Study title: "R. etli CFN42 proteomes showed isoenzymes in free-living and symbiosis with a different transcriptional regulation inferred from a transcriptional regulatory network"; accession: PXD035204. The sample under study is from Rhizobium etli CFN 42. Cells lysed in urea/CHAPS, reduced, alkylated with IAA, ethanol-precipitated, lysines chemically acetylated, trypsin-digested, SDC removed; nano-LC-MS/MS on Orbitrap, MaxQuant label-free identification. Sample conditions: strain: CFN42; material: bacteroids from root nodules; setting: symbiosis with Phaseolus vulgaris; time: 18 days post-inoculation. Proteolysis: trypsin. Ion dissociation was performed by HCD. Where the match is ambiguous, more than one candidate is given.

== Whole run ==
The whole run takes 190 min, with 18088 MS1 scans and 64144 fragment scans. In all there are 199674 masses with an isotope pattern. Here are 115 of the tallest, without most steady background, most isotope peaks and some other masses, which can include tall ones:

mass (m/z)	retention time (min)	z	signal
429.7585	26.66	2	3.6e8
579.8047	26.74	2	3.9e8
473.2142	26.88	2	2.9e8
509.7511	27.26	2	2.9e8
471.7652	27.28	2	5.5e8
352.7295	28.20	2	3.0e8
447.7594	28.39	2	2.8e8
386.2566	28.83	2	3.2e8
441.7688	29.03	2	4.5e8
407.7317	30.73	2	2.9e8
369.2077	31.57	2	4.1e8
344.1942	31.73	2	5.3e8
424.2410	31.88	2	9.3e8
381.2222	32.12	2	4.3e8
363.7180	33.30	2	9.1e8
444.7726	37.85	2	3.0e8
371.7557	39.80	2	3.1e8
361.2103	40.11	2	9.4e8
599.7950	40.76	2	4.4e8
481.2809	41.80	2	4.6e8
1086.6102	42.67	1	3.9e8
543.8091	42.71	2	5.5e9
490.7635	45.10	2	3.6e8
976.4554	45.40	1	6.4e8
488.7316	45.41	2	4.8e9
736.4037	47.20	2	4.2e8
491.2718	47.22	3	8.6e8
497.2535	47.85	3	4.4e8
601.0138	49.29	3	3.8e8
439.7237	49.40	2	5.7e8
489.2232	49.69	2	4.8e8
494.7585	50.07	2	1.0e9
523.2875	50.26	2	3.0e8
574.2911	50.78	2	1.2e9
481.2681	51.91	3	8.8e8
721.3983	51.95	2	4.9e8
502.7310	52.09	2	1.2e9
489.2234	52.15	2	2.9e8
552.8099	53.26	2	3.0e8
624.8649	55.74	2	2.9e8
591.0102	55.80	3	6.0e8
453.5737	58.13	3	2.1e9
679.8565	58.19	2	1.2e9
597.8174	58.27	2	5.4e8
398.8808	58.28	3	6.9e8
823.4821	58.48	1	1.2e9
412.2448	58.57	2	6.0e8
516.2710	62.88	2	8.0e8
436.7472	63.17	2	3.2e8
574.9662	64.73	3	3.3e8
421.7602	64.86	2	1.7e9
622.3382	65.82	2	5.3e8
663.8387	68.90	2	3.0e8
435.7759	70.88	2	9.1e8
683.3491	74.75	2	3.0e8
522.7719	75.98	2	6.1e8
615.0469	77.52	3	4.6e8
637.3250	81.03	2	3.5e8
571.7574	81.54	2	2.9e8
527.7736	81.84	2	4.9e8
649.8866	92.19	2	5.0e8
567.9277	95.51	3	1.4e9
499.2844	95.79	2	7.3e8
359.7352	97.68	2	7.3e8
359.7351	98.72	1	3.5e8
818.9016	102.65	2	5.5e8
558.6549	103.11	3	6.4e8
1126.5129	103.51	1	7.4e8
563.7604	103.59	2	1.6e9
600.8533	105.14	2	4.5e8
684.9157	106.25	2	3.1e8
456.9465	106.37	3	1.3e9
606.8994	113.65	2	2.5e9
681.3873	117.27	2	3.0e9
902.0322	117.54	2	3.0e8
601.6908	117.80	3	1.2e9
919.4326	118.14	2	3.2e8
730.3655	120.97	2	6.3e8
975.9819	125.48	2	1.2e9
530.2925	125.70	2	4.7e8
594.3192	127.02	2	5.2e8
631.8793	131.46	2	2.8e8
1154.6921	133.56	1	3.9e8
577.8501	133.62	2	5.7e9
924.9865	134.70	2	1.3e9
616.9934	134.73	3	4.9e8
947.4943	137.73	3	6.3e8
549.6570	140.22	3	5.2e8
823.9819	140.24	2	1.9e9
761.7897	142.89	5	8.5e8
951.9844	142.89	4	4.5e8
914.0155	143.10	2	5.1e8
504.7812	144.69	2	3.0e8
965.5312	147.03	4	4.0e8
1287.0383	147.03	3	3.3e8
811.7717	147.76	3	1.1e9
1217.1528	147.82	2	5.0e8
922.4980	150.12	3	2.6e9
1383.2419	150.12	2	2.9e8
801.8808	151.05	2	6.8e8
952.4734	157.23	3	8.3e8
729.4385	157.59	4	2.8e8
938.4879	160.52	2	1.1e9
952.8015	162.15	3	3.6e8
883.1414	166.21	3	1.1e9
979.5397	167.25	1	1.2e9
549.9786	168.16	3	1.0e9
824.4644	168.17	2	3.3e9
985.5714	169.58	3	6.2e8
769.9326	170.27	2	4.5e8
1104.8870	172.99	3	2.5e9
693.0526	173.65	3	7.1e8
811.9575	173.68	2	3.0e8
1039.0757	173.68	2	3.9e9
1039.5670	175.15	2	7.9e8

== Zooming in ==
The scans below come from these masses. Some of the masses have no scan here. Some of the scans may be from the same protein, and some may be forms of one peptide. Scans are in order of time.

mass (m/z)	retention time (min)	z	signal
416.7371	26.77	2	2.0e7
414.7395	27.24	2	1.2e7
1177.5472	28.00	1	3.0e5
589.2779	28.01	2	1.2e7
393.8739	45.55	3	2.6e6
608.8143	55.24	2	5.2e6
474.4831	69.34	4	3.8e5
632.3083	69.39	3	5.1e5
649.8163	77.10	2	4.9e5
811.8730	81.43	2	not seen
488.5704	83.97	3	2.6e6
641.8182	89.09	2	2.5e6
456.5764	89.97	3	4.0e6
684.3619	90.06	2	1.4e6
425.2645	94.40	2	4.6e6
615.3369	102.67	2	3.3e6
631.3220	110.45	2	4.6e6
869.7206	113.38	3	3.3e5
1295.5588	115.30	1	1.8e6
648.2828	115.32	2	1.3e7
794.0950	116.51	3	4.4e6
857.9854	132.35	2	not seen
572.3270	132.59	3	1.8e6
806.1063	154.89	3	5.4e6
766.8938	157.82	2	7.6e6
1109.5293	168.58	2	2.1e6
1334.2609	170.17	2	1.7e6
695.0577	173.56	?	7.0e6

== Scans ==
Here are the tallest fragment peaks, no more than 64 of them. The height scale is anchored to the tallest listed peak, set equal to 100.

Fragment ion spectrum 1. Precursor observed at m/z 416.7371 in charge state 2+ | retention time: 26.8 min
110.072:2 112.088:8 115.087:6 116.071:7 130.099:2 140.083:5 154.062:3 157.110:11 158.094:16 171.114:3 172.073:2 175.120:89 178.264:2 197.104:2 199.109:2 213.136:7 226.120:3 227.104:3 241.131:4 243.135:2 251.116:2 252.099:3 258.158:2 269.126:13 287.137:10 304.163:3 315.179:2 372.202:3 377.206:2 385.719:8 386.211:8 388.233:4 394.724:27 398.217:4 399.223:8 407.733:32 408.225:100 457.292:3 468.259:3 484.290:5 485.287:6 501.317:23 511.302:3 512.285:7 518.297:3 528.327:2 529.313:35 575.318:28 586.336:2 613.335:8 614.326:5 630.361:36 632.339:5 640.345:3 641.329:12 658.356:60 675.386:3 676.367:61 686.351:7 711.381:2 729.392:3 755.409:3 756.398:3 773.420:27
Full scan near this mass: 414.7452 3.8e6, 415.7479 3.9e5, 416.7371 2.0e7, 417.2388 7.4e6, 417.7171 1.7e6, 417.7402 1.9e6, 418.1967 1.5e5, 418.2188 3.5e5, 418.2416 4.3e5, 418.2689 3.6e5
Interpreted peaks:
- y1 +R, 175.120
- y2 +E, 304.163
- y4 +TI, 518.297
- y5 +G, 575.318
- y6 +T, 676.367
- b2 +RT, 258.158
- b3 +G, 315.179
- b5 +TI, 529.313
- b6 +E, 658.356
- y1-H2O, 157.110
- y1-NH3, 158.094
- y2-NH3, 287.137
- b2-NH3, 241.131
- b4-H2O, 398.217
- b5-H2O, 511.302
- b5-NH3, 512.285
- b6-H2O, 640.345
- b6-NH3, 641.329
- a5, 501.317
- a6, 630.361
- parent-H2O^2+, 407.733
- parent-NH3^2+, 408.225
- int IE, 243.135
- R-NH3 immonium, 112.088
First choice: RTGTIER
Certainty: firm
Source protein: NADH-quinone oxidoreductase subunit B 1 (nuoB1, Q2K9T4)

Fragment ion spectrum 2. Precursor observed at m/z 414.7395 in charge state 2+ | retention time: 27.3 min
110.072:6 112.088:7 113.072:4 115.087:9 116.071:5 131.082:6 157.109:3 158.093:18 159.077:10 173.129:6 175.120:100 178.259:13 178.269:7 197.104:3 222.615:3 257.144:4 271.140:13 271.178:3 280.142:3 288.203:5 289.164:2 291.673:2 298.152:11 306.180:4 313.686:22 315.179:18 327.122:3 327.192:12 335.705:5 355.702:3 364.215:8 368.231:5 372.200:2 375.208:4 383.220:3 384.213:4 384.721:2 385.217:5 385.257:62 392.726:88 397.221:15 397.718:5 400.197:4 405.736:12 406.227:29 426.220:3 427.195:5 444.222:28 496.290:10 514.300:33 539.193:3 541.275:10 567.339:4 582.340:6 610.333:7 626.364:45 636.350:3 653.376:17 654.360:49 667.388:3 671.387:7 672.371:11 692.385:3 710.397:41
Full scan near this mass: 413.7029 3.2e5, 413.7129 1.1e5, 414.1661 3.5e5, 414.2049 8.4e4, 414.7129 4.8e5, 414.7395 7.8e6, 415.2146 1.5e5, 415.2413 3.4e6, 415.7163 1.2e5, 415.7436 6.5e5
Interpreted peaks:
- y1 +R, 175.120
- y2 +L, 288.203
- y3 +P, 385.257
- y4 +E, 514.300
- y5^2+ +R, 335.705
- y6^2+ +G, 364.215
- b2 +TG, 159.077
- b3 +R, 315.179
- b4 +E, 444.222
- b4^2+, 222.615
- b5 +P, 541.275
- b5^2+, 271.140
- b6 +L, 654.360
- y1-H2O, 157.109
- y1-NH3, 158.093
- y2-NH3, 271.178
- y3-NH3, 368.231
- y4-H2O, 496.290
- y5-NH3, 653.376
- y5-NH3^2+, 327.192
- y6-NH3, 710.397
- y6-NH3^2+, 355.702
- b3-NH3, 298.152
- b4-NH3, 427.195
- b6-H2O, 636.350
- a2, 131.082
- a6, 626.364
- parent-H2O^2+, 405.736
- parent-NH3^2+, 406.227
- R-NH3 immonium, 112.088
First choice: TGREPLR
Certainty: firm
Source protein: Adenylate cyclase protein (cyaG2, Q2K3W7)

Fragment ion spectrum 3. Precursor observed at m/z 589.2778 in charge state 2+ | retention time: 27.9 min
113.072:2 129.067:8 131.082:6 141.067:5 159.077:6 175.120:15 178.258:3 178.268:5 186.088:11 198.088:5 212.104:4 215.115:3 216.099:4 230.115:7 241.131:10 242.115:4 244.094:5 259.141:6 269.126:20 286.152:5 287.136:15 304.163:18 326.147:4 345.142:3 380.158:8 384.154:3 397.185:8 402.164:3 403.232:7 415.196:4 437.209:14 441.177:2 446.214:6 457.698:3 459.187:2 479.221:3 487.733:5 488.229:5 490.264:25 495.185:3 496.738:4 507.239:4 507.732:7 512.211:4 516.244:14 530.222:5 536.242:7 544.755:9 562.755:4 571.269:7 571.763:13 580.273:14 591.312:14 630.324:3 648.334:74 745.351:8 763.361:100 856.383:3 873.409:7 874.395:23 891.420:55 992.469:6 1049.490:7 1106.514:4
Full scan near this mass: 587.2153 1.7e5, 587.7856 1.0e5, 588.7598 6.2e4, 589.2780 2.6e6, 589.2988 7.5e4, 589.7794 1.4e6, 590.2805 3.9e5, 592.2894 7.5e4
Interpreted peaks:
- y1 +R, 175.120
- y2 +E, 304.163
- y3 +V, 403.232
- y4 +S, 490.264
- y5 +T, 591.312
- y6 +G, 648.334
- y7 +N[Deamidated], 763.361
- y8 +Q, 891.420
- y8^2+, 446.214
- y9 +T, 992.469
- y9^2+, 496.738
- y10 +G, 1049.490
- y11 +G, 1106.514
- b2 +AG, 129.067
- b3 +G, 186.088
- b4 +T, 287.136
- b5 +Q, 415.196
- b6 +N[Deamidated], 530.222
- b10, 874.395
- y2-H2O, 286.152
- y6-H2O, 630.324
- y7-H2O, 745.351
- y8-H2O, 873.409
- y8-H2O^2+, 437.209
- y9-H2O^2+, 487.733
- y9-NH3^2+, 488.229
- y10-H2O^2+, 516.244
- y11-H2O^2+, 544.755
- b4-H2O, 269.126
- b5-H2O, 397.185
- b6-H2O, 512.211
- b10-H2O, 856.383
- a4, 259.141
- parent-H2O^2+, 580.273
- int GT-CO, 131.082
- int GT-H2O, 141.067
- int GT, 159.077
- int GGT-H2O, 198.088
- int TQ-H2O, 212.104
- int GGT, 216.099
- int TQ, 230.115
- int QN[Deamidated], 244.094
- int TQN[Deamidated], 345.142
- int GTQN[Deamidated], 402.164
First choice: AGGTQN[Deamidated]GTSVER
Certainty: firm
Source protein: Hypothetical conserved protein (RHE_PE00139, Q2K0D3)

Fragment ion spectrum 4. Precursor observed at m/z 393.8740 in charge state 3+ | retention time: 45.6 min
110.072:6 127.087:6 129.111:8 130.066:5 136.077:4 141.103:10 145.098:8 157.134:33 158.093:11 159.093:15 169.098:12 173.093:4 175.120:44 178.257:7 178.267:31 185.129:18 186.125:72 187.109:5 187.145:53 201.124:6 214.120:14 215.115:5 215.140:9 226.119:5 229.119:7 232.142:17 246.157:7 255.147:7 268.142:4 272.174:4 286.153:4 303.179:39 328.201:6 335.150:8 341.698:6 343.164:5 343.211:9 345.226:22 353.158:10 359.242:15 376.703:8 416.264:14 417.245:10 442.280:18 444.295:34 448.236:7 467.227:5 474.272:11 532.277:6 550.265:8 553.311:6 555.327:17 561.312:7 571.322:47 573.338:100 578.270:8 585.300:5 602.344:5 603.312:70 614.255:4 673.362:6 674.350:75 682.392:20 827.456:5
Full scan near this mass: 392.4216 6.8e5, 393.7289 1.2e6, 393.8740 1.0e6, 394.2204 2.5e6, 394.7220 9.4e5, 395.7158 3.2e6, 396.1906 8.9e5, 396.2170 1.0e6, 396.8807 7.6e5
Interpreted peaks:
- y1 +R, 175.120
- y2 +A, 246.157
- y3 +G, 303.179
- y4 +I, 416.264
- y5 +W, 602.344
- y7 +PQ, 827.456
- b3 +TNH, 353.158
- b5 +PQ, 578.270
- y1-NH3, 158.093
- y3-NH3, 286.153
- b3-H2O, 335.150
- H immonium, 110.072
- W immonium, 159.093
First choice: TNHPQWIGAR
Certainty: firm
Source protein: Adenylate cyclase protein (cyaG2, Q2K3W7)
Another precursor seems to contribute: NVEVIGR, 2+, precursor 393.73. Ions: b2 214.120, y2 232.142, b3 343.164, y3 345.226, y4 444.295, y5 573.338

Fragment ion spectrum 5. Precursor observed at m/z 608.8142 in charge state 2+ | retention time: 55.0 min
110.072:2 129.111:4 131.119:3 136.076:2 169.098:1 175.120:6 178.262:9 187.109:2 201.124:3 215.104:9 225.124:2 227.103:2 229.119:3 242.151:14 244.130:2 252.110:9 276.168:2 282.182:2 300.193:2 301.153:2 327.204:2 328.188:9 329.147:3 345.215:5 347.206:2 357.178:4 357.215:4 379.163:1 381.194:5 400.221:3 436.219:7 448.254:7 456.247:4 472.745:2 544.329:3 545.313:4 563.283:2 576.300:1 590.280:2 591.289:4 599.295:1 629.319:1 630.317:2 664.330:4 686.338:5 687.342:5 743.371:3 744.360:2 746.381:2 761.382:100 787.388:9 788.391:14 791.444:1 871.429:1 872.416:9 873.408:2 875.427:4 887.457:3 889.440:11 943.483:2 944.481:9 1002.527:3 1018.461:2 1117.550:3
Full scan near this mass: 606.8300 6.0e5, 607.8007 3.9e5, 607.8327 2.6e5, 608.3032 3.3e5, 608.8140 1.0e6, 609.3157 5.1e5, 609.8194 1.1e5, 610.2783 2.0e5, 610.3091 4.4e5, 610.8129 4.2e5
Interpreted peaks:
- y1 +R, 175.120
- y2 +T, 276.168
- y3 +A, 347.206
- y4 +T, 448.254
- y5 +D, 563.283
- y6 +T, 664.330
- y7 +P, 761.382
- y7^2+, 381.194
- y8 +Q, 889.440
- y9 +I, 1002.527
- y10 +D, 1117.550
- b2 +VD, 215.104
- b3 +I, 328.188
- b4 +Q, 456.247
- y7-H2O, 743.371
- y7-NH3, 744.360
- y8-H2O, 871.429
- y8-NH3, 872.416
- y8-H2O^2+, 436.219
- a2, 187.109
- a3, 300.193
- int DI-CO, 201.124
- int DI, 229.119
- int IQ, 242.151
- int DIQ, 357.178
First choice: VDIQPTDTATR
Certainty: firm
Source protein: Hypothetical conserved protein (RHE_PD00071, Q8KL02)

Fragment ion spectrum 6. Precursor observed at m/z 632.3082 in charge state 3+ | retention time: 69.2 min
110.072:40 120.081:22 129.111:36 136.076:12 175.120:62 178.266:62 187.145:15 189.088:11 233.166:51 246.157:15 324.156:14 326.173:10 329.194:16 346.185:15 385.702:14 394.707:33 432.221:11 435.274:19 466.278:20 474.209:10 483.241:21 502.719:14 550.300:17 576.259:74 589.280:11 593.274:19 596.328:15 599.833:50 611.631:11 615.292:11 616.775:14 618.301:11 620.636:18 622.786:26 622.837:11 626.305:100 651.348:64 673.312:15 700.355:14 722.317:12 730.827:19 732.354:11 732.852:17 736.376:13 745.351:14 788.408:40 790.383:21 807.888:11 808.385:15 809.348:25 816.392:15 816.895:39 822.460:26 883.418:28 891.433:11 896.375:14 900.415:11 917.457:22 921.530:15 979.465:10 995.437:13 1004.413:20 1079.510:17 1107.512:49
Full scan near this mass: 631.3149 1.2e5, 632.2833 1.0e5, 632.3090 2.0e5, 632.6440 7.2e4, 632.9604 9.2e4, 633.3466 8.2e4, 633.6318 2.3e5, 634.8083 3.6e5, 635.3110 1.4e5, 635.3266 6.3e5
Interpreted peaks:
- y1 +R, 175.120
- y3 +FL, 435.274
- y4 +D, 550.300
- y5 +T, 651.348
- y6 +H, 788.408
- y6^2+, 394.707
- y7 +E, 917.457
- y13^2+, 732.354
- b2 +ST, 189.088
- b4 +SR, 432.221
- b8, 790.383
- b9 +T, 891.433
- b11 +SE, 1107.512
- b12^2+ +H, 622.786
- b13^2+ +T, 673.312
- b14^2+ +D, 730.827
- y6-H2O^2+, 385.702
- b14-NH3^2+, 722.317
- a11, 1079.510
- parent-H2O^3+, 626.305
- H immonium, 110.072
- F immonium, 120.081
- y13^2+ isotope, 732.852
First choice: STSRPGGFTSEHTDFLR
Certainty: firm
Source protein: Adenylate cyclase protein (cyaG2, Q2K3W7)

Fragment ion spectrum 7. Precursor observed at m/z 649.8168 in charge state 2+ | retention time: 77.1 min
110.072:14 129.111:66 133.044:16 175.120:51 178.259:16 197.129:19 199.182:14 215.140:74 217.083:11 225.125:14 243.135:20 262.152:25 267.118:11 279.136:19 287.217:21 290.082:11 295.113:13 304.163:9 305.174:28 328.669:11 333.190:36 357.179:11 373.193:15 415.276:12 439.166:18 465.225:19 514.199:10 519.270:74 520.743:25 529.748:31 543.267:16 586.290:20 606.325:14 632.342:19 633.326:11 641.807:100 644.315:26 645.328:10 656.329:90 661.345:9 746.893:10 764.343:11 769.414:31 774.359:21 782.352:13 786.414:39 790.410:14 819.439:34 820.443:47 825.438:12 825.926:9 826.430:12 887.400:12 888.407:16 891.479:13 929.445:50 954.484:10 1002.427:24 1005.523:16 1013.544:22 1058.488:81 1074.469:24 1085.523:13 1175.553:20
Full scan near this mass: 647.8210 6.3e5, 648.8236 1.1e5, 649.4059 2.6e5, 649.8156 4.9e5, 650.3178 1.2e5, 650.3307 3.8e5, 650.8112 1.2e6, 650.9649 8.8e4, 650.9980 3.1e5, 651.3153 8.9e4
Interpreted peaks:
- y1 +R, 175.120
- y7, 819.439
- b2 +M[Oxidation]F, 295.113
- y5-H2O^2+, 304.163
- a2, 267.118
First choice: M[Oxidation]FNAPPSTVYR
Certainty: good
Source protein: Hypothetical conserved protein (RHE_PE00139, Q2K0D3)
Another precursor seems to contribute: EIEC[Carbamidomethyl]LHWASR, 2+, precursor 650.81. Ions: b2 243.135, y2 262.152, y3 333.190, y4 519.270, y5 656.329, y6 769.414, b6 782.352, y7 929.445, y8 1058.488

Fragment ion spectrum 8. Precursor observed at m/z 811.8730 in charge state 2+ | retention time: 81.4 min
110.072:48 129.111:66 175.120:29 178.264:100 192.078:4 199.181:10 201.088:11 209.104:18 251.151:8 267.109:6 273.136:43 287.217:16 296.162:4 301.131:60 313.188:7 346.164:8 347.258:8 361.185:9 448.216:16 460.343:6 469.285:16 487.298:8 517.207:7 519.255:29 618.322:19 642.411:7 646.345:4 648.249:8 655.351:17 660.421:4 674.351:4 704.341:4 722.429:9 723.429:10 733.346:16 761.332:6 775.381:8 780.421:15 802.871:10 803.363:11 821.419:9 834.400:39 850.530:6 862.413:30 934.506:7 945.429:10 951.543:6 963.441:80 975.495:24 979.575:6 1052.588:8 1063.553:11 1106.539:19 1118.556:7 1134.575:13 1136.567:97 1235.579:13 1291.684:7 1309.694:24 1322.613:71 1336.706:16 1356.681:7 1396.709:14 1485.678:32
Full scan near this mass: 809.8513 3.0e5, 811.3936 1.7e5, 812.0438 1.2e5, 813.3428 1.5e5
Interpreted peaks:
- y1 +R, 175.120
- y6, 704.341
- y7 +A, 775.381
- y8 +S, 862.413
- y9 +I, 975.495
- y10 +M, 1106.539
- y11 +E, 1235.579
- y12 +S, 1322.613
- y13 +Y, 1485.678
- b2 +HY, 301.131
- b4 +SE, 517.207
- b5 +M, 648.249
- b6 +I, 761.332
- a2, 273.136
- parent-H2O^2+, 802.871
- parent-NH3^2+, 803.363
- H immonium, 110.072
First choice: HYSEMISAEMAPTR
Certainty: firm
Source protein: Hypothetical conserved protein (RHE_PD00071, Q8KL02)

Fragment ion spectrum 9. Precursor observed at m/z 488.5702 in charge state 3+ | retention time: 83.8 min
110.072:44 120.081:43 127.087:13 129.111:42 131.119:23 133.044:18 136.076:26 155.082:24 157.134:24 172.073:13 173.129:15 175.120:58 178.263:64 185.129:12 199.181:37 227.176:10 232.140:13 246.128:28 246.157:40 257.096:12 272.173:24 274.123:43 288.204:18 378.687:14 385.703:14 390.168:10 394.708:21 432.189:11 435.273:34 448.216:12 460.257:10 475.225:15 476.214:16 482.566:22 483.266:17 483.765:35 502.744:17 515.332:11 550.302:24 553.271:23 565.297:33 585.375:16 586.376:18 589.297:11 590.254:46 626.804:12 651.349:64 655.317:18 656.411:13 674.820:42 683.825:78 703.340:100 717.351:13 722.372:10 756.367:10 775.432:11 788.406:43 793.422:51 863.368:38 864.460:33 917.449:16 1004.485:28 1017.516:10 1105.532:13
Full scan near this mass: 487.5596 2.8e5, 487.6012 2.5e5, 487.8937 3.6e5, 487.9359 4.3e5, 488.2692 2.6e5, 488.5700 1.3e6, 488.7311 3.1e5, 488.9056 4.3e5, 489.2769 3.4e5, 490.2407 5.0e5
Compared with scan 6, this peptide measures about 431.21 Da lighter. Recurring here: scan 6's y1, y3, y4, y5, y6, y6^2+ and y7.
Interpreted peaks:
- y1 +R, 175.120
- y2 +L, 288.204
- y3 +F, 435.273
- y4 +D, 550.302
- y5 +T, 651.349
- y6 +H, 788.406
- y6^2+, 394.708
- y7 +E, 917.449
- y8 +S, 1004.485
- y8^2+, 502.744
- y9 +T, 1105.532
- y9^2+, 553.271
- y10^2+ +F, 626.804
- y11^2+ +G, 655.317
- y12^2+ +G, 683.825
- b2 +PG, 155.082
- y6-H2O^2+, 385.703
- y12-H2O^2+, 674.820
- a2, 127.087
- parent-H2O^3+, 482.566
- H immonium, 110.072
- F immonium, 120.081
First choice: PGGFTSEHTDFLR
Certainty: firm
Source protein: Adenylate cyclase protein (cyaG2, Q2K3W7)

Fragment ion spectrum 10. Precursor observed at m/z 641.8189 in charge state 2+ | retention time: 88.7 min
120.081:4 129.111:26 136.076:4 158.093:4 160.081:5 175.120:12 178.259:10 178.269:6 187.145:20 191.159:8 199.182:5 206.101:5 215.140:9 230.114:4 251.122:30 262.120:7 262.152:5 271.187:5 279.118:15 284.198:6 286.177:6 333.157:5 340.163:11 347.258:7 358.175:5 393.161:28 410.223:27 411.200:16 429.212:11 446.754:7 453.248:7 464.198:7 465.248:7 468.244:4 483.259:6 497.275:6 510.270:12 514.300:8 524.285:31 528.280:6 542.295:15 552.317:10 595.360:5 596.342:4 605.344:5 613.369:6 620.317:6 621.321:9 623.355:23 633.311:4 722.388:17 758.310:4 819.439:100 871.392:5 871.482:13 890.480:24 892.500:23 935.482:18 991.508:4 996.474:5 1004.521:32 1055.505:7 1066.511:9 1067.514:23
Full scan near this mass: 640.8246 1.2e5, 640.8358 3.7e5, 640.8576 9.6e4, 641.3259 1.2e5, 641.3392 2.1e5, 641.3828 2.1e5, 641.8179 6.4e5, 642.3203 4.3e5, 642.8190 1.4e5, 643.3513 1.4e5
Against scan 7, this peptide measures about 16.00 Da lighter. Shared peaks include scan 7's y1 and y7. Shifted by that mass: scan 7's b2 to 279.118.
Interpreted peaks:
- y1 +R, 175.120
- y6, 722.388
- y7 +P, 819.439
- y7^2+, 410.223
- y8 +A, 890.480
- y9 +N, 1004.521
- b2 +MF, 279.118
- b3 +N, 393.161
- b4 +A, 464.198
- y1-NH3, 158.093
- a2, 251.122
- parent-NH3^2+, 633.311
- int FNA, 333.157
- F immonium, 120.081
- Y immonium, 136.076
First choice: MFNAPPSTVYR
Certainty: firm
Source protein: Hypothetical conserved protein (RHE_PE00139, Q2K0D3)

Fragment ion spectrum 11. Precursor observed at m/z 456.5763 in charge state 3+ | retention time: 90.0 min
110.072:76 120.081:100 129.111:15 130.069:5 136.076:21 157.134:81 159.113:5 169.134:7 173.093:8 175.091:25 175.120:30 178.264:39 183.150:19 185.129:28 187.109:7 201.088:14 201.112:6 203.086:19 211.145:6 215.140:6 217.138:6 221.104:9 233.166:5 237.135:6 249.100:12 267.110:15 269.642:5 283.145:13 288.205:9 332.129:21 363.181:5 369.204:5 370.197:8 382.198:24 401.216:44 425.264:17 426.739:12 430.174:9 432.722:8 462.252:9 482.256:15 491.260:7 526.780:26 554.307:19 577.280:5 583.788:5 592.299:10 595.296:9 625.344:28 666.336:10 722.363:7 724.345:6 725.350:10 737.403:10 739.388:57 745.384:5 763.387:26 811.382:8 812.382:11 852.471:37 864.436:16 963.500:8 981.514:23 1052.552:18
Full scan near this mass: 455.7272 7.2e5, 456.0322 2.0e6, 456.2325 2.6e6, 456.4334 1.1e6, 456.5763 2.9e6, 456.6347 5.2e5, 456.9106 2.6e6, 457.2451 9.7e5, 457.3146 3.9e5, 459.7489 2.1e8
Interpreted peaks:
- y1 +R, 175.120
- y2 +L, 288.205
- y3 +H, 425.264
- y4 +E, 554.307
- y5 +A, 625.344
- y6 +N, 739.388
- y6^2+, 370.197
- y7 +L, 852.471
- y7^2+, 426.739
- y8 +E, 981.514
- y8^2+, 491.260
- y9 +A, 1052.552
- y9^2+, 526.780
- y10^2+ +M, 592.299
- b2 +AL, 185.129
- y6-NH3, 722.363
- y8-H2O, 963.500
- y8-H2O^2+, 482.256
- y10-NH3^2+, 583.788
- a2, 157.134
- int AE-CO, 173.093
- int MA-CO, 175.091
- int AE, 201.088
- int MA, 203.086
- int EH-H2O, 249.100
- int EH, 267.110
- int MAE, 332.129
- H immonium, 110.072
First choice: ALMAELNAEHLR
Certainty: firm
Source protein: Adenylate cyclase protein (cyaG2, Q2K3W7)
Another precursor seems to contribute: FYEHPIFLEHVTPAGHPER, 5+, precursor 456.03. Ions: y3 401.216, y5 595.296, y6 666.336, y7 763.387, y8 864.436

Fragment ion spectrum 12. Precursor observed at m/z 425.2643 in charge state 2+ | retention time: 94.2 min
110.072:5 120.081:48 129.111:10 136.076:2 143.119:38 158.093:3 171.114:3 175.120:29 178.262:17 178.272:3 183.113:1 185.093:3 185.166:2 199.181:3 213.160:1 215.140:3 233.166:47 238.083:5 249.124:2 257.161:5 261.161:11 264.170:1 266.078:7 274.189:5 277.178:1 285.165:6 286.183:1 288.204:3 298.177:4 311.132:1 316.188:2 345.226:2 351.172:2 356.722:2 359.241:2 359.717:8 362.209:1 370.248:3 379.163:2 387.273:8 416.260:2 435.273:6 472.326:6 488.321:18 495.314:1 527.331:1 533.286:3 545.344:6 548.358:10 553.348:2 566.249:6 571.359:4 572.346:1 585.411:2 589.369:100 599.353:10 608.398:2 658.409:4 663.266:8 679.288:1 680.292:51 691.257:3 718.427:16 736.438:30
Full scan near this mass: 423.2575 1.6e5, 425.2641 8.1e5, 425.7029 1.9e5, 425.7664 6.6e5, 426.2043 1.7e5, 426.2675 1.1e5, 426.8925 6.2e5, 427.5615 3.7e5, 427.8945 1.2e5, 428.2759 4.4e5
Interpreted peaks:
- y1 +R, 175.120
- y2 +V, 274.189
- y3 +L, 387.273
- y4 +T, 488.321
- y5 +T, 589.369
- y6 +F, 736.438
- b2 +LF, 261.161
- b3 +T, 362.209
- y1-NH3, 158.093
- y2-NH3, 257.161
- y3-NH3, 370.248
- y5-H2O, 571.359
- y5-NH3, 572.346
- y5-H2O^2+, 286.183
- y6-H2O, 718.427
- y6-H2O^2+, 359.717
- a2, 233.166
- parent-H2O^2+, 416.260
- int LV-CO, 185.166
- int LV, 213.160
- int TL, 215.140
- int FT, 249.124
- int TTL-H2O, 298.177
- int TTL, 316.188
- F immonium, 120.081
First choice: LFTTLVR
Certainty: firm
Source protein: Glutathione S-transferase protein (RHE_CH03061, Q2K5Q8)

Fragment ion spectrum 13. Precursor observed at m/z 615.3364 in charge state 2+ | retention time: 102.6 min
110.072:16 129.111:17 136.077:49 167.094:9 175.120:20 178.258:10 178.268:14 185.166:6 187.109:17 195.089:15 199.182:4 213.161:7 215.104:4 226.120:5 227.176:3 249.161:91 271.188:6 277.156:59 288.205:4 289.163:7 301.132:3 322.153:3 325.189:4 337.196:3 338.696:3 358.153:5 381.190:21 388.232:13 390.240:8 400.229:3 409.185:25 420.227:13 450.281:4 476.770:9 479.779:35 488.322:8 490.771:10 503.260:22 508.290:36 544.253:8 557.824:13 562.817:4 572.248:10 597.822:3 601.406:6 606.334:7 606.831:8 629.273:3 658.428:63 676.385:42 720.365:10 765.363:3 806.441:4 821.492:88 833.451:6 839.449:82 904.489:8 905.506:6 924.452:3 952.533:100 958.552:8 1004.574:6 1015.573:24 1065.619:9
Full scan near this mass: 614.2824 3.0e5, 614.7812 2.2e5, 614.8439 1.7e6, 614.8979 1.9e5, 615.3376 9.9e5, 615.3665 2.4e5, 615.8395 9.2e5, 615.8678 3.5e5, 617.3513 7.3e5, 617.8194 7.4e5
Interpreted peaks:
- y1 +R, 175.120
- y2 +I, 288.205
- y4 +SI, 488.322
- y5 +L, 601.406
- y6 +G, 658.428
- y7 +Y, 821.492
- y8 +H, 958.552
- y8^2+, 479.779
- y9 +G, 1015.573
- y9^2+, 508.290
- y10^2+ +V, 557.824
- b2 +DV, 215.104
- b4 +GH, 409.185
- b5 +Y, 572.248
- b6 +G, 629.273
- a2, 187.109
- a4, 381.190
- a5, 544.253
- parent-H2O^2+, 606.334
- parent-NH3^2+, 606.831
- int GHY, 358.153
- H immonium, 110.072
- Y immonium, 136.077
First choice: DVGHYGLSIIR
Certainty: firm
Source protein: Hypothetical conserved protein (RHE_PD00071, Q8KL02)

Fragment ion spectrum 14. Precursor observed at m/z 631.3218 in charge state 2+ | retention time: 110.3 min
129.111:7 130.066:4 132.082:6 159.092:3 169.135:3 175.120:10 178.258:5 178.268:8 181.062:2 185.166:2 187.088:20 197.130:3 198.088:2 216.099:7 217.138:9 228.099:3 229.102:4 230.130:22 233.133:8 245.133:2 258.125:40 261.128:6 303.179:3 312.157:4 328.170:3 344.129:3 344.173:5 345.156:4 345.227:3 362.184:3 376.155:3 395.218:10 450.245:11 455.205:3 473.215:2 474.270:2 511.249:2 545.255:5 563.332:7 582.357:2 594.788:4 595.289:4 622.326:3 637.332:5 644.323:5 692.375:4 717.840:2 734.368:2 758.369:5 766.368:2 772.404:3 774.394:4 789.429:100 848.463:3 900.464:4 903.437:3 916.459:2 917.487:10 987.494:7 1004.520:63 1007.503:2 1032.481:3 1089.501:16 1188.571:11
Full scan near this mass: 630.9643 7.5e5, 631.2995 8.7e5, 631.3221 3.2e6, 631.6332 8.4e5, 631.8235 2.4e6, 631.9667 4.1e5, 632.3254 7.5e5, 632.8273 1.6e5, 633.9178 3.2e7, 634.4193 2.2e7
Interpreted peaks:
- y1 +R, 175.120
- y2 +Q, 303.179
- y3 +F, 450.245
- y4 +L, 563.332
- y5 +E, 692.375
- y6 +P, 789.429
- y6^2+, 395.218
- y7 +Q, 917.487
- y8 +S, 1004.520
- b2 +AW, 258.125
- b3 +S, 345.156
- b4 +Q, 473.215
- y6-NH3, 772.404
- y7-NH3, 900.464
- y8-NH3, 987.494
- b4-H2O, 455.205
- a2, 230.130
- int SQ-H2O, 198.088
- int SQ, 216.099
- W immonium, 159.092
First choice: AWSQPELFQR
Certainty: firm
Source protein: Hypothetical conserved protein (RHE_PE00139, Q2K0D3)
Another precursor seems to contribute: MLDPM[Oxidation]VVGEEHYEVAR, 3+, precursor 630.96. Ions: b2 245.133, y3 345.227, y4 474.270, y5 637.332, y6 774.394, y7 903.437, y8 1032.481, y9 1089.501, y10 1188.571

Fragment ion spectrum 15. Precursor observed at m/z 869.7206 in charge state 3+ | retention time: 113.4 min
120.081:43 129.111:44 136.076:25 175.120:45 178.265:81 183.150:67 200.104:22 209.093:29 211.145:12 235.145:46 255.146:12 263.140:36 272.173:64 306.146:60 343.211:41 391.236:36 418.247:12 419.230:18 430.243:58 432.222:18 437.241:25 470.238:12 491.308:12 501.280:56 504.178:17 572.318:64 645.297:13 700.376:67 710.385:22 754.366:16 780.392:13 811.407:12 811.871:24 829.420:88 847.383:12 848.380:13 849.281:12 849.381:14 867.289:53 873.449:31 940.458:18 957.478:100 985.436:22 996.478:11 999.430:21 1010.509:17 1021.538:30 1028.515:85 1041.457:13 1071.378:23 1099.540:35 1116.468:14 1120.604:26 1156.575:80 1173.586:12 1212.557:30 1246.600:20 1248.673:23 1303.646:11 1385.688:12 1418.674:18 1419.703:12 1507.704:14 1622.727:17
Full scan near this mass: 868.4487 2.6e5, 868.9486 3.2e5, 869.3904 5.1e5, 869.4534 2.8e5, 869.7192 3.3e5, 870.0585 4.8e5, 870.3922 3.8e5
Interpreted peaks:
- y1 +R, 175.120
- y6, 710.385
- y7 +Y, 873.449
- y8 +H, 1010.509
- y13, 1507.704
- y14 +N[Deamidated], 1622.727
- y14^2+, 811.871
- y15^2+ +A, 847.383
- y18^2+ +GSC[Carbamidomethyl], 999.430
- y20^2+ +SM[Oxidation], 1116.468
- b2 +YV, 263.140
- a2, 235.145
- parent-CH4SO^3+, 848.380
- Y immonium, 136.076
First choice: YVISM[Oxidation]GSC[Carbamidomethyl]AN[Deamidated]GGGYYHYSYSVVR
Certainty: firm
Source protein: NADH-quinone oxidoreductase subunit B 1 (nuoB1, Q2K9T4) (or a close relative)

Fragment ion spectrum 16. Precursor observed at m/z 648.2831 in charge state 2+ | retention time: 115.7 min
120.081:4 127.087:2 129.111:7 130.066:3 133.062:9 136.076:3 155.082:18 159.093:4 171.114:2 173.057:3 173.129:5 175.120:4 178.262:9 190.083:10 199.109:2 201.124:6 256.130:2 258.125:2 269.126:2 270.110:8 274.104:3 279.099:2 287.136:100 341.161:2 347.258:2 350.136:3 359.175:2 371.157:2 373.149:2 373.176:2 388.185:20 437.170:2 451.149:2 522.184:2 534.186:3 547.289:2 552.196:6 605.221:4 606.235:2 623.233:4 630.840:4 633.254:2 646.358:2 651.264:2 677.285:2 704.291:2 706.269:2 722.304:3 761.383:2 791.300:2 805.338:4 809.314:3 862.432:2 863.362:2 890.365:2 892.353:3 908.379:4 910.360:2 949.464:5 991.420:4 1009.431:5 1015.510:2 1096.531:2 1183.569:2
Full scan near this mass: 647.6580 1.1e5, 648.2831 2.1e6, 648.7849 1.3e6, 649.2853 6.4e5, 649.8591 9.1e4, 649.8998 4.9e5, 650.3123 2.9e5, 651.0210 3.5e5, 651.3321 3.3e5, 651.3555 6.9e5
Interpreted peaks:
- y1 +N, 133.062
- y2 +G, 190.083
- y3 +P, 287.136
- y4 +T, 388.185
- b2 +VT, 201.124
- b4 +GD, 373.176
- b6 +YD, 651.264
- b7 +A, 722.304
- b8 +W, 908.379
- b9 +T, 1009.431
- y2-NH3, 173.057
- y3-H2O, 269.126
- y3-NH3, 270.110
- y4-NH3, 371.157
- b6-H2O, 633.254
- b7-H2O, 704.291
- b8-H2O, 890.365
- b9-H2O, 991.420
- a2, 173.129
- int PG-CO, 127.087
- int PG, 155.082
- int TP-CO, 171.114
- int TP, 199.109
- int TPG, 256.130
- int AW, 258.125
- int TGD, 274.104
- int DY, 279.099
- int AWT-H2O, 341.161
- int YDA, 350.136
- int AWT, 359.175
- int TGDY, 437.170
- int GDYD, 451.149
- Y immonium, 136.076
- W immonium, 159.093
First choice: VTGDYDAWTPGN
Certainty: firm
Source protein: NADH-ubiquinone oxidoreductase chain b17.2 like protein (RHE_CH01865, Q2K930)

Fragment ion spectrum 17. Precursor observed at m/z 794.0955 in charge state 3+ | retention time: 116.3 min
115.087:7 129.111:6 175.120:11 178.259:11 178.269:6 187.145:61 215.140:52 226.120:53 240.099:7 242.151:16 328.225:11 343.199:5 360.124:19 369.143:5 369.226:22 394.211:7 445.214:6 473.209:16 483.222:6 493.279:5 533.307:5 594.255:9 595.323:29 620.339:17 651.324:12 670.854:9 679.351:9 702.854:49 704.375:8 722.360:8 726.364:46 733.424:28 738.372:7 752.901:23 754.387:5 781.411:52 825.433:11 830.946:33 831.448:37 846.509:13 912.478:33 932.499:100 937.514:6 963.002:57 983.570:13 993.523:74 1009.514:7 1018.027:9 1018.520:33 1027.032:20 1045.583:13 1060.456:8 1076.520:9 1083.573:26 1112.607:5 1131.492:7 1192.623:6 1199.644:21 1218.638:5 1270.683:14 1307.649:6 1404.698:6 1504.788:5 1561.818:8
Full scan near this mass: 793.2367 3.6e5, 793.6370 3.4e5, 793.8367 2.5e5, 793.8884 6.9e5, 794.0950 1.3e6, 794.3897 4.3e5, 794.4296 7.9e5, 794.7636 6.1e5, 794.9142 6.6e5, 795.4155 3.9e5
Interpreted peaks:
- y1 +R, 175.120
- y5, 533.307
- y6 +S, 620.339
- y7 +L, 733.424
- y8 +I, 846.509
- y9 +H, 983.570
- y10 +E, 1112.607
- y11 +S, 1199.644
- y12 +A, 1270.683
- y13^2+ +H, 704.375
- y14 +P, 1504.788
- y14^2+, 752.901
- y15 +G, 1561.818
- y15^2+, 781.411
- y16^2+ +V, 830.946
- y17^2+ +Y, 912.478
- y18^2+ +T, 963.002
- y19^2+ +Q, 1027.032
- y20^2+ +L, 1083.573
- b2 +TL, 215.140
- b3 +L, 328.225
- y19-H2O^2+, 1018.027
- y19-NH3^2+, 1018.520
- b19-H2O^2+, 993.523
- a2, 187.145
- int LQ, 242.151
- int LQT, 343.199
- int EHIL, 493.279
- y16^2+ isotope, 831.448
First choice: TLLQTYVGPHASEHILSGVTTR
Certainty: firm
Source protein: Adenylate cyclase protein (cyaG2, Q2K3W7)

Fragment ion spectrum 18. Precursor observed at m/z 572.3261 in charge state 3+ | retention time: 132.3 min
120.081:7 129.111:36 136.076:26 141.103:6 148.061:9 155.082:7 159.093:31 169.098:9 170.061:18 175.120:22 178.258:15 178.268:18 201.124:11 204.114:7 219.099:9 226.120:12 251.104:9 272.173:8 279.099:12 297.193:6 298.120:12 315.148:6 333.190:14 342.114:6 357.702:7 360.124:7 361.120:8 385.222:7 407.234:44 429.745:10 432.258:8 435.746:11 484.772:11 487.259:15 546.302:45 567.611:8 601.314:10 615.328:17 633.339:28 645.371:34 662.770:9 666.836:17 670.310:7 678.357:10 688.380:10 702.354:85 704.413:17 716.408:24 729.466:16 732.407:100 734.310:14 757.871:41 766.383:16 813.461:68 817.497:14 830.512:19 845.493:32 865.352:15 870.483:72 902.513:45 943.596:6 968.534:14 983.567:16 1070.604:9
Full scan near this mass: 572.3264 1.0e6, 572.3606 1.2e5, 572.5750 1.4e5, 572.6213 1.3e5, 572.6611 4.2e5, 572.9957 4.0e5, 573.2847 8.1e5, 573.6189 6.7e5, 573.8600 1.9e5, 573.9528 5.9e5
Interpreted peaks:
- y1 +R, 175.120
- y3 +AS, 333.190
- y4 +V, 432.258
- y5 +N, 546.302
- y6 +V, 645.371
- y7 +A, 716.408
- y8 +P, 813.461
- y8^2+, 407.234
- y9 +G, 870.483
- y9^2+, 435.746
- y10 +I, 983.567
- b3 +RLD, 385.222
- b5 +FT, 633.339
- b6 +V, 732.407
- b7 +I, 845.493
- b8 +G, 902.513
- b10 +PA, 1070.604
- b5-H2O, 615.328
- b6-H2O^2+, 357.702
- a6, 704.413
- a7, 817.497
- int PA-CO, 141.103
- int GP, 155.082
- int PA, 169.098
- int TV, 201.124
- int GPA, 226.120
- F immonium, 120.081
First choice: RLDFTVIGPAVNVASR
Certainty: firm
Source protein: Adenylate cyclase protein (cyaG2, Q2K3W7)

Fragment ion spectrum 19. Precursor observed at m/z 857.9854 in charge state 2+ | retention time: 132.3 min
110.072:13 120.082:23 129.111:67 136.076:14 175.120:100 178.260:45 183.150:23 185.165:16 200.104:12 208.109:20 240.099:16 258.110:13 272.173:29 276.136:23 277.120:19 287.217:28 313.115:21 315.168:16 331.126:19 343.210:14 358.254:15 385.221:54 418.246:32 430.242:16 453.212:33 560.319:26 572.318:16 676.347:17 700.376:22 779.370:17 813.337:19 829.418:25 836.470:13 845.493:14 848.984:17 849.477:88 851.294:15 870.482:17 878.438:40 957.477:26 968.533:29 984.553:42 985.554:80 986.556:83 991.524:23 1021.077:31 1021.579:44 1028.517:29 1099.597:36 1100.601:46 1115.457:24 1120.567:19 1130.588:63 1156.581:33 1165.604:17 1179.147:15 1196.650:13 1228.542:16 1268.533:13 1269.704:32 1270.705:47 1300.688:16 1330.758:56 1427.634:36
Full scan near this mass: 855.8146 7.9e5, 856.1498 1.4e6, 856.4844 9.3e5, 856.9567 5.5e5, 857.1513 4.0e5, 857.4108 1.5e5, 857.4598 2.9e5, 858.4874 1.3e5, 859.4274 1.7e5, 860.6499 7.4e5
The same neutral mass as scan 18, at another charge and at about the same time. The peaks in common include that scan's b3, b7, y1 and y9.
Interpreted peaks:
- y1 +R, 175.120
- y9, 870.482
- y13, 1330.758
- b3 +RLD, 385.221
- b7, 845.493
- parent-H2O^2+, 848.984
- parent-NH3^2+, 849.477
- F immonium, 120.082
First choice: RLDFTVIGPAVNVASR
Certainty: tentative
Source protein: Adenylate cyclase protein (cyaG2, Q2K3W7), if the peptide is right

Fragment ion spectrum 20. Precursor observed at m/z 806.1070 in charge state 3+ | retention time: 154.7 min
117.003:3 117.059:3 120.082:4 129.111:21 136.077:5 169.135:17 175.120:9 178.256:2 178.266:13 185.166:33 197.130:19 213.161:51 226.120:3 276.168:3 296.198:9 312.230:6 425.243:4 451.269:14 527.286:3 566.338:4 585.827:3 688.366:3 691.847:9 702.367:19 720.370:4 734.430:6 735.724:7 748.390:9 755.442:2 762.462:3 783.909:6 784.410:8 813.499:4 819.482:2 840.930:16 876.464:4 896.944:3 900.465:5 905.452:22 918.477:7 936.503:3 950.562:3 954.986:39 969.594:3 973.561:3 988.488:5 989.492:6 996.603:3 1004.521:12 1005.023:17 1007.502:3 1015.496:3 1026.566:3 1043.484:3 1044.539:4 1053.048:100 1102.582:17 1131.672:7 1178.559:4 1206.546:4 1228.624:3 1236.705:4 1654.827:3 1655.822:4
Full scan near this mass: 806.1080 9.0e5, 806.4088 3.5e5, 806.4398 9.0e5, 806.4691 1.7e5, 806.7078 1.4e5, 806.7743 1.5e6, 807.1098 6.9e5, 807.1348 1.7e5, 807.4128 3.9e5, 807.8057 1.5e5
Interpreted peaks:
- y1 +R, 175.120
- y3 +IY, 451.269
- y6 +PGD, 720.370
- y12^2+, 691.847
- y13^2+ +I, 748.390
- y14^2+ +A, 783.909
- y15^2+ +N, 840.930
- y16^2+ +E, 905.452
- y17^2+ +V, 954.986
- y18^2+ +V, 1004.521
- y19^2+ +P, 1053.048
- y20^2+ +V, 1102.582
- b2 +VI, 213.161
- b3 +V, 312.230
- y6-H2O, 702.367
- y16-NH3^2+, 896.944
- y19-NH3^2+, 1044.539
- a2, 185.166
- int VP-CO, 169.135
- int VP, 197.130
- int VPV, 296.198
- int PVVE, 425.243
- F immonium, 120.082
- Y immonium, 136.077
- y14^2+ isotope, 784.410
- y18^2+ isotope, 1005.023
First choice: VIVPVVENAISSNAFRPGDIYR
Certainty: firm
Source protein: Probable leucine aminopeptidase protein (RHE_CH00213, Q2KDP9)

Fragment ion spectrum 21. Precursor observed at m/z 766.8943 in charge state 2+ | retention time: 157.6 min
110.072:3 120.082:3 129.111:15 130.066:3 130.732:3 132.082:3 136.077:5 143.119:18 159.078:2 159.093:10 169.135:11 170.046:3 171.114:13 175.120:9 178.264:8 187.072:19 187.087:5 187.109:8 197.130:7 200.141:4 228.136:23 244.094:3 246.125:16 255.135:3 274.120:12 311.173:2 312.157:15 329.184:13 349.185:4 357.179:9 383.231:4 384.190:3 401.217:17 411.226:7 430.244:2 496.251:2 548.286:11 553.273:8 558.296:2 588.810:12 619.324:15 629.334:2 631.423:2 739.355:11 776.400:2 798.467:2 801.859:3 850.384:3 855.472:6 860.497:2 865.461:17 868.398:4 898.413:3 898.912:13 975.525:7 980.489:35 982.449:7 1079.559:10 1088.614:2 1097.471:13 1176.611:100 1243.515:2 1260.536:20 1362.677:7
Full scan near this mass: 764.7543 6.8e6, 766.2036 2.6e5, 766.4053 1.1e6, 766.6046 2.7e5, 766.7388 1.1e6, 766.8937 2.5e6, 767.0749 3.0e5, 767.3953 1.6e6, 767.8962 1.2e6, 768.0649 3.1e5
Interpreted peaks:
- y1 +R, 175.120
- y3 +PE, 401.217
- y4 +F, 548.286
- y5 +A, 619.324
- y7 +VF, 865.461
- y8 +D, 980.489
- y9 +V, 1079.559
- y10 +P, 1176.611
- y10^2+, 588.810
- y12 +GE, 1362.677
- b2 +GL, 171.114
- b3 +G, 228.136
- b4 +E, 357.179
- y3-NH3, 384.190
- a2, 143.119
- a3, 200.141
- a4, 329.184
- int GE-CO, 159.078
- int PV-CO, 169.135
- int GE, 187.072
- int PV, 197.130
- int PVD, 312.157
- int PVDV, 411.226
- int PVDVF, 558.296
- int PVDVFA, 629.334
- F immonium, 120.082
First choice: GLGEPVDVFAFPER
Certainty: firm
Source protein: Adenylate cyclase protein (cyaG2, Q2K3W7)

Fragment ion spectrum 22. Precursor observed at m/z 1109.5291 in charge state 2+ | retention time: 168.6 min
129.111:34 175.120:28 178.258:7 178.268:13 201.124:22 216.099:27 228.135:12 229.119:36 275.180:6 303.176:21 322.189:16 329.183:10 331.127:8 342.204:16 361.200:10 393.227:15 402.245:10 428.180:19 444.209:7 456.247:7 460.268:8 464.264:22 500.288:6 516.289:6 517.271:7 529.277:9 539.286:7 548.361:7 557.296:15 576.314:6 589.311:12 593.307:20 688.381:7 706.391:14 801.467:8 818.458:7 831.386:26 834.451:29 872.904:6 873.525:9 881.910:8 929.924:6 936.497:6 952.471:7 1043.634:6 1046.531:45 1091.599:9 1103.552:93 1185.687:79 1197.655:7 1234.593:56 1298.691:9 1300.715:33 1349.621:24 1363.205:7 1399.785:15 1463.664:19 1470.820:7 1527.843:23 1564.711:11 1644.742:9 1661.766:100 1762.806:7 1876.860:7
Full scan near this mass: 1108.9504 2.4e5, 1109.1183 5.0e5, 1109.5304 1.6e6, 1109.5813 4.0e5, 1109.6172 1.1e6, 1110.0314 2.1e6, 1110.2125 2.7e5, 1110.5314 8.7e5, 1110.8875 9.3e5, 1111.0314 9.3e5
Interpreted peaks:
- y1 +R, 175.120
- y2 +F, 322.189
- y3 +A, 393.227
- y4 +A, 464.264
- y5 +E, 593.307
- y6 +L, 706.391
- y7 +Q, 834.451
- y9 +PD, 1046.531
- y10 +G, 1103.552
- y11 +M, 1234.593
- y12 +D, 1349.621
- y13 +N, 1463.664
- y14 +T, 1564.711
- y15 +P, 1661.766
- y15^2+, 831.386
- y16 +T, 1762.806
- y16^2+, 881.910
- y17 +N, 1876.860
- b2 +DL, 229.119
- b3 +I, 342.204
- b4 +N, 456.247
- b5 +T, 557.296
- y6-H2O, 688.381
- y15-NH3, 1644.742
- y16-H2O^2+, 872.904
- y17-H2O^2+, 929.924
- b5-H2O, 539.286
- a2, 201.124
- int NT, 216.099
- int IN, 228.135
- int INT, 329.183
- int TND, 331.127
- int PTND, 428.180
First choice: DLINTPTNDMGPDQLEAAFR
Certainty: firm
Source protein: Probable leucine aminopeptidase protein (RHE_CH00213, Q2KDP9)

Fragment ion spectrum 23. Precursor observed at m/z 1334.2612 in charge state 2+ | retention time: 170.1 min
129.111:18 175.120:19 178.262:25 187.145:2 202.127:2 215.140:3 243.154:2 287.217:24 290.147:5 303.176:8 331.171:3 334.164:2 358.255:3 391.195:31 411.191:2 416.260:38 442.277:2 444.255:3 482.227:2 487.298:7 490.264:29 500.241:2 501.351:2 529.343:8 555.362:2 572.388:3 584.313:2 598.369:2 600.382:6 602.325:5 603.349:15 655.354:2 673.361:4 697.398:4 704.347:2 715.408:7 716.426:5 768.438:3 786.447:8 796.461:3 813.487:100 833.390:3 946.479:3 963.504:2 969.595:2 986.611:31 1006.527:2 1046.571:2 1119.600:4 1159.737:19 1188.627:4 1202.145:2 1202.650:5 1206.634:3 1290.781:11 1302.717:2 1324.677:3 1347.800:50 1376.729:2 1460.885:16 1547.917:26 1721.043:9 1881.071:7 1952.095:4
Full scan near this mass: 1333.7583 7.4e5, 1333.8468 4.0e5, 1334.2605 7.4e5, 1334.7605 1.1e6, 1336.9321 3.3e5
Interpreted peaks: nothing assigned
First choice: unassigned

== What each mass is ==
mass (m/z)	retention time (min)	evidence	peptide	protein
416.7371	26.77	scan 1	RTGTIER	nuoB1
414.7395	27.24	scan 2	TGREPLR	cyaG2
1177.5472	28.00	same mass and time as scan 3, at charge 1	AGGTQN[Deamidated]GTSVER	Hypothetical conserved protein (Q2K0D3)
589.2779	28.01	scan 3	AGGTQN[Deamidated]GTSVER	Hypothetical conserved protein (Q2K0D3)
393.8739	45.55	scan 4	TNHPQWIGAR	cyaG2
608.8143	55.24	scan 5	VDIQPTDTATR	Hypothetical conserved protein (Q8KL02)
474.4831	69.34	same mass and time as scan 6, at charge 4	STSRPGGFTSEHTDFLR	cyaG2
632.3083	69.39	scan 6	STSRPGGFTSEHTDFLR	cyaG2
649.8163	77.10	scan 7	M[Oxidation]FNAPPSTVYR	Hypothetical conserved protein (Q2K0D3)
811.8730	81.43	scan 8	HYSEMISAEMAPTR	Hypothetical conserved protein (Q8KL02)
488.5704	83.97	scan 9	PGGFTSEHTDFLR	cyaG2
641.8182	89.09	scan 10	MFNAPPSTVYR	Hypothetical conserved protein (Q2K0D3)
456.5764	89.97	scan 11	ALMAELNAEHLR	cyaG2
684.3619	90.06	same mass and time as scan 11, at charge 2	ALMAELNAEHLR	cyaG2
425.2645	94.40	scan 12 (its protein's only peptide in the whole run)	LFTTLVR	Glutathione S-transferase protein (Q2K5Q8) (rests on one peptide)
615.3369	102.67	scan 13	DVGHYGLSIIR	Hypothetical conserved protein (Q8KL02)
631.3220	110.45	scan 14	AWSQPELFQR	Hypothetical conserved protein (Q2K0D3)
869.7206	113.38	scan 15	YVISM[Oxidation]GSC[Carbamidomethyl]AN[Deamidated]GGGYYHYSYSVVR	nuoB1 (or a close relative)
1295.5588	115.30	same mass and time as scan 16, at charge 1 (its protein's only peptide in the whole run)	VTGDYDAWTPGN	NADH-ubiquinone oxidoreductase chain b17.2 like protein (Q2K930) (rests on one peptide)
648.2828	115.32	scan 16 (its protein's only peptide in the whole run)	VTGDYDAWTPGN	NADH-ubiquinone oxidoreductase chain b17.2 like protein (Q2K930) (rests on one peptide)
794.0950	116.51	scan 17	TLLQTYVGPHASEHILSGVTTR	cyaG2
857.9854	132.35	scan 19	RLDFTVIGPAVNVASR (uncertain)	cyaG2, if the peptide is right
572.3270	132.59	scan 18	RLDFTVIGPAVNVASR	cyaG2
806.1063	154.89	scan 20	VIVPVVENAISSNAFRPGDIYR	Probable leucine aminopeptidase protein (Q2KDP9)
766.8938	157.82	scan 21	GLGEPVDVFAFPER	cyaG2
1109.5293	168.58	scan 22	DLINTPTNDMGPDQLEAAFR	Probable leucine aminopeptidase protein (Q2KDP9)
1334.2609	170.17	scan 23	unknown	-
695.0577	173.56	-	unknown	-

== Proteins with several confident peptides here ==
- Scans 1 and 15: 2 peptides of NADH-quinone oxidoreductase subunit B 1 (nuoB1, Q2K9T4). These scans cover residues 131-153 and 188-194 of its 194 residues. 1 of the peptides could also come from a close relative.
- Scans 2, 4, 6, 9, 11, 17, 18 and 21: 8 peptides of Adenylate cyclase protein (cyaG2, Q2K3W7). These scans cover residues 67-76, 161-177, 198-219, 303-321, 341-356 and 394-407 of its 407 residues. Scan 19 may belong here too.
- Scans 3, 7, 10 and 14: 3 peptides of Hypothetical conserved protein (RHE_PE00139, Q2K0D3). These scans cover residues 8-19 and 30-50 of its 167 residues.
- Scans 5, 8 and 13: 3 peptides of Hypothetical conserved protein (RHE_PD00071, Q8KL02). These scans cover residues 29-39, 49-62 and 124-134 of its 366 residues.
- Scans 20 and 22: 2 peptides of Probable leucine aminopeptidase protein (RHE_CH00213, Q2KDP9). These scans cover residues 155-174 and 279-300 of its 463 residues.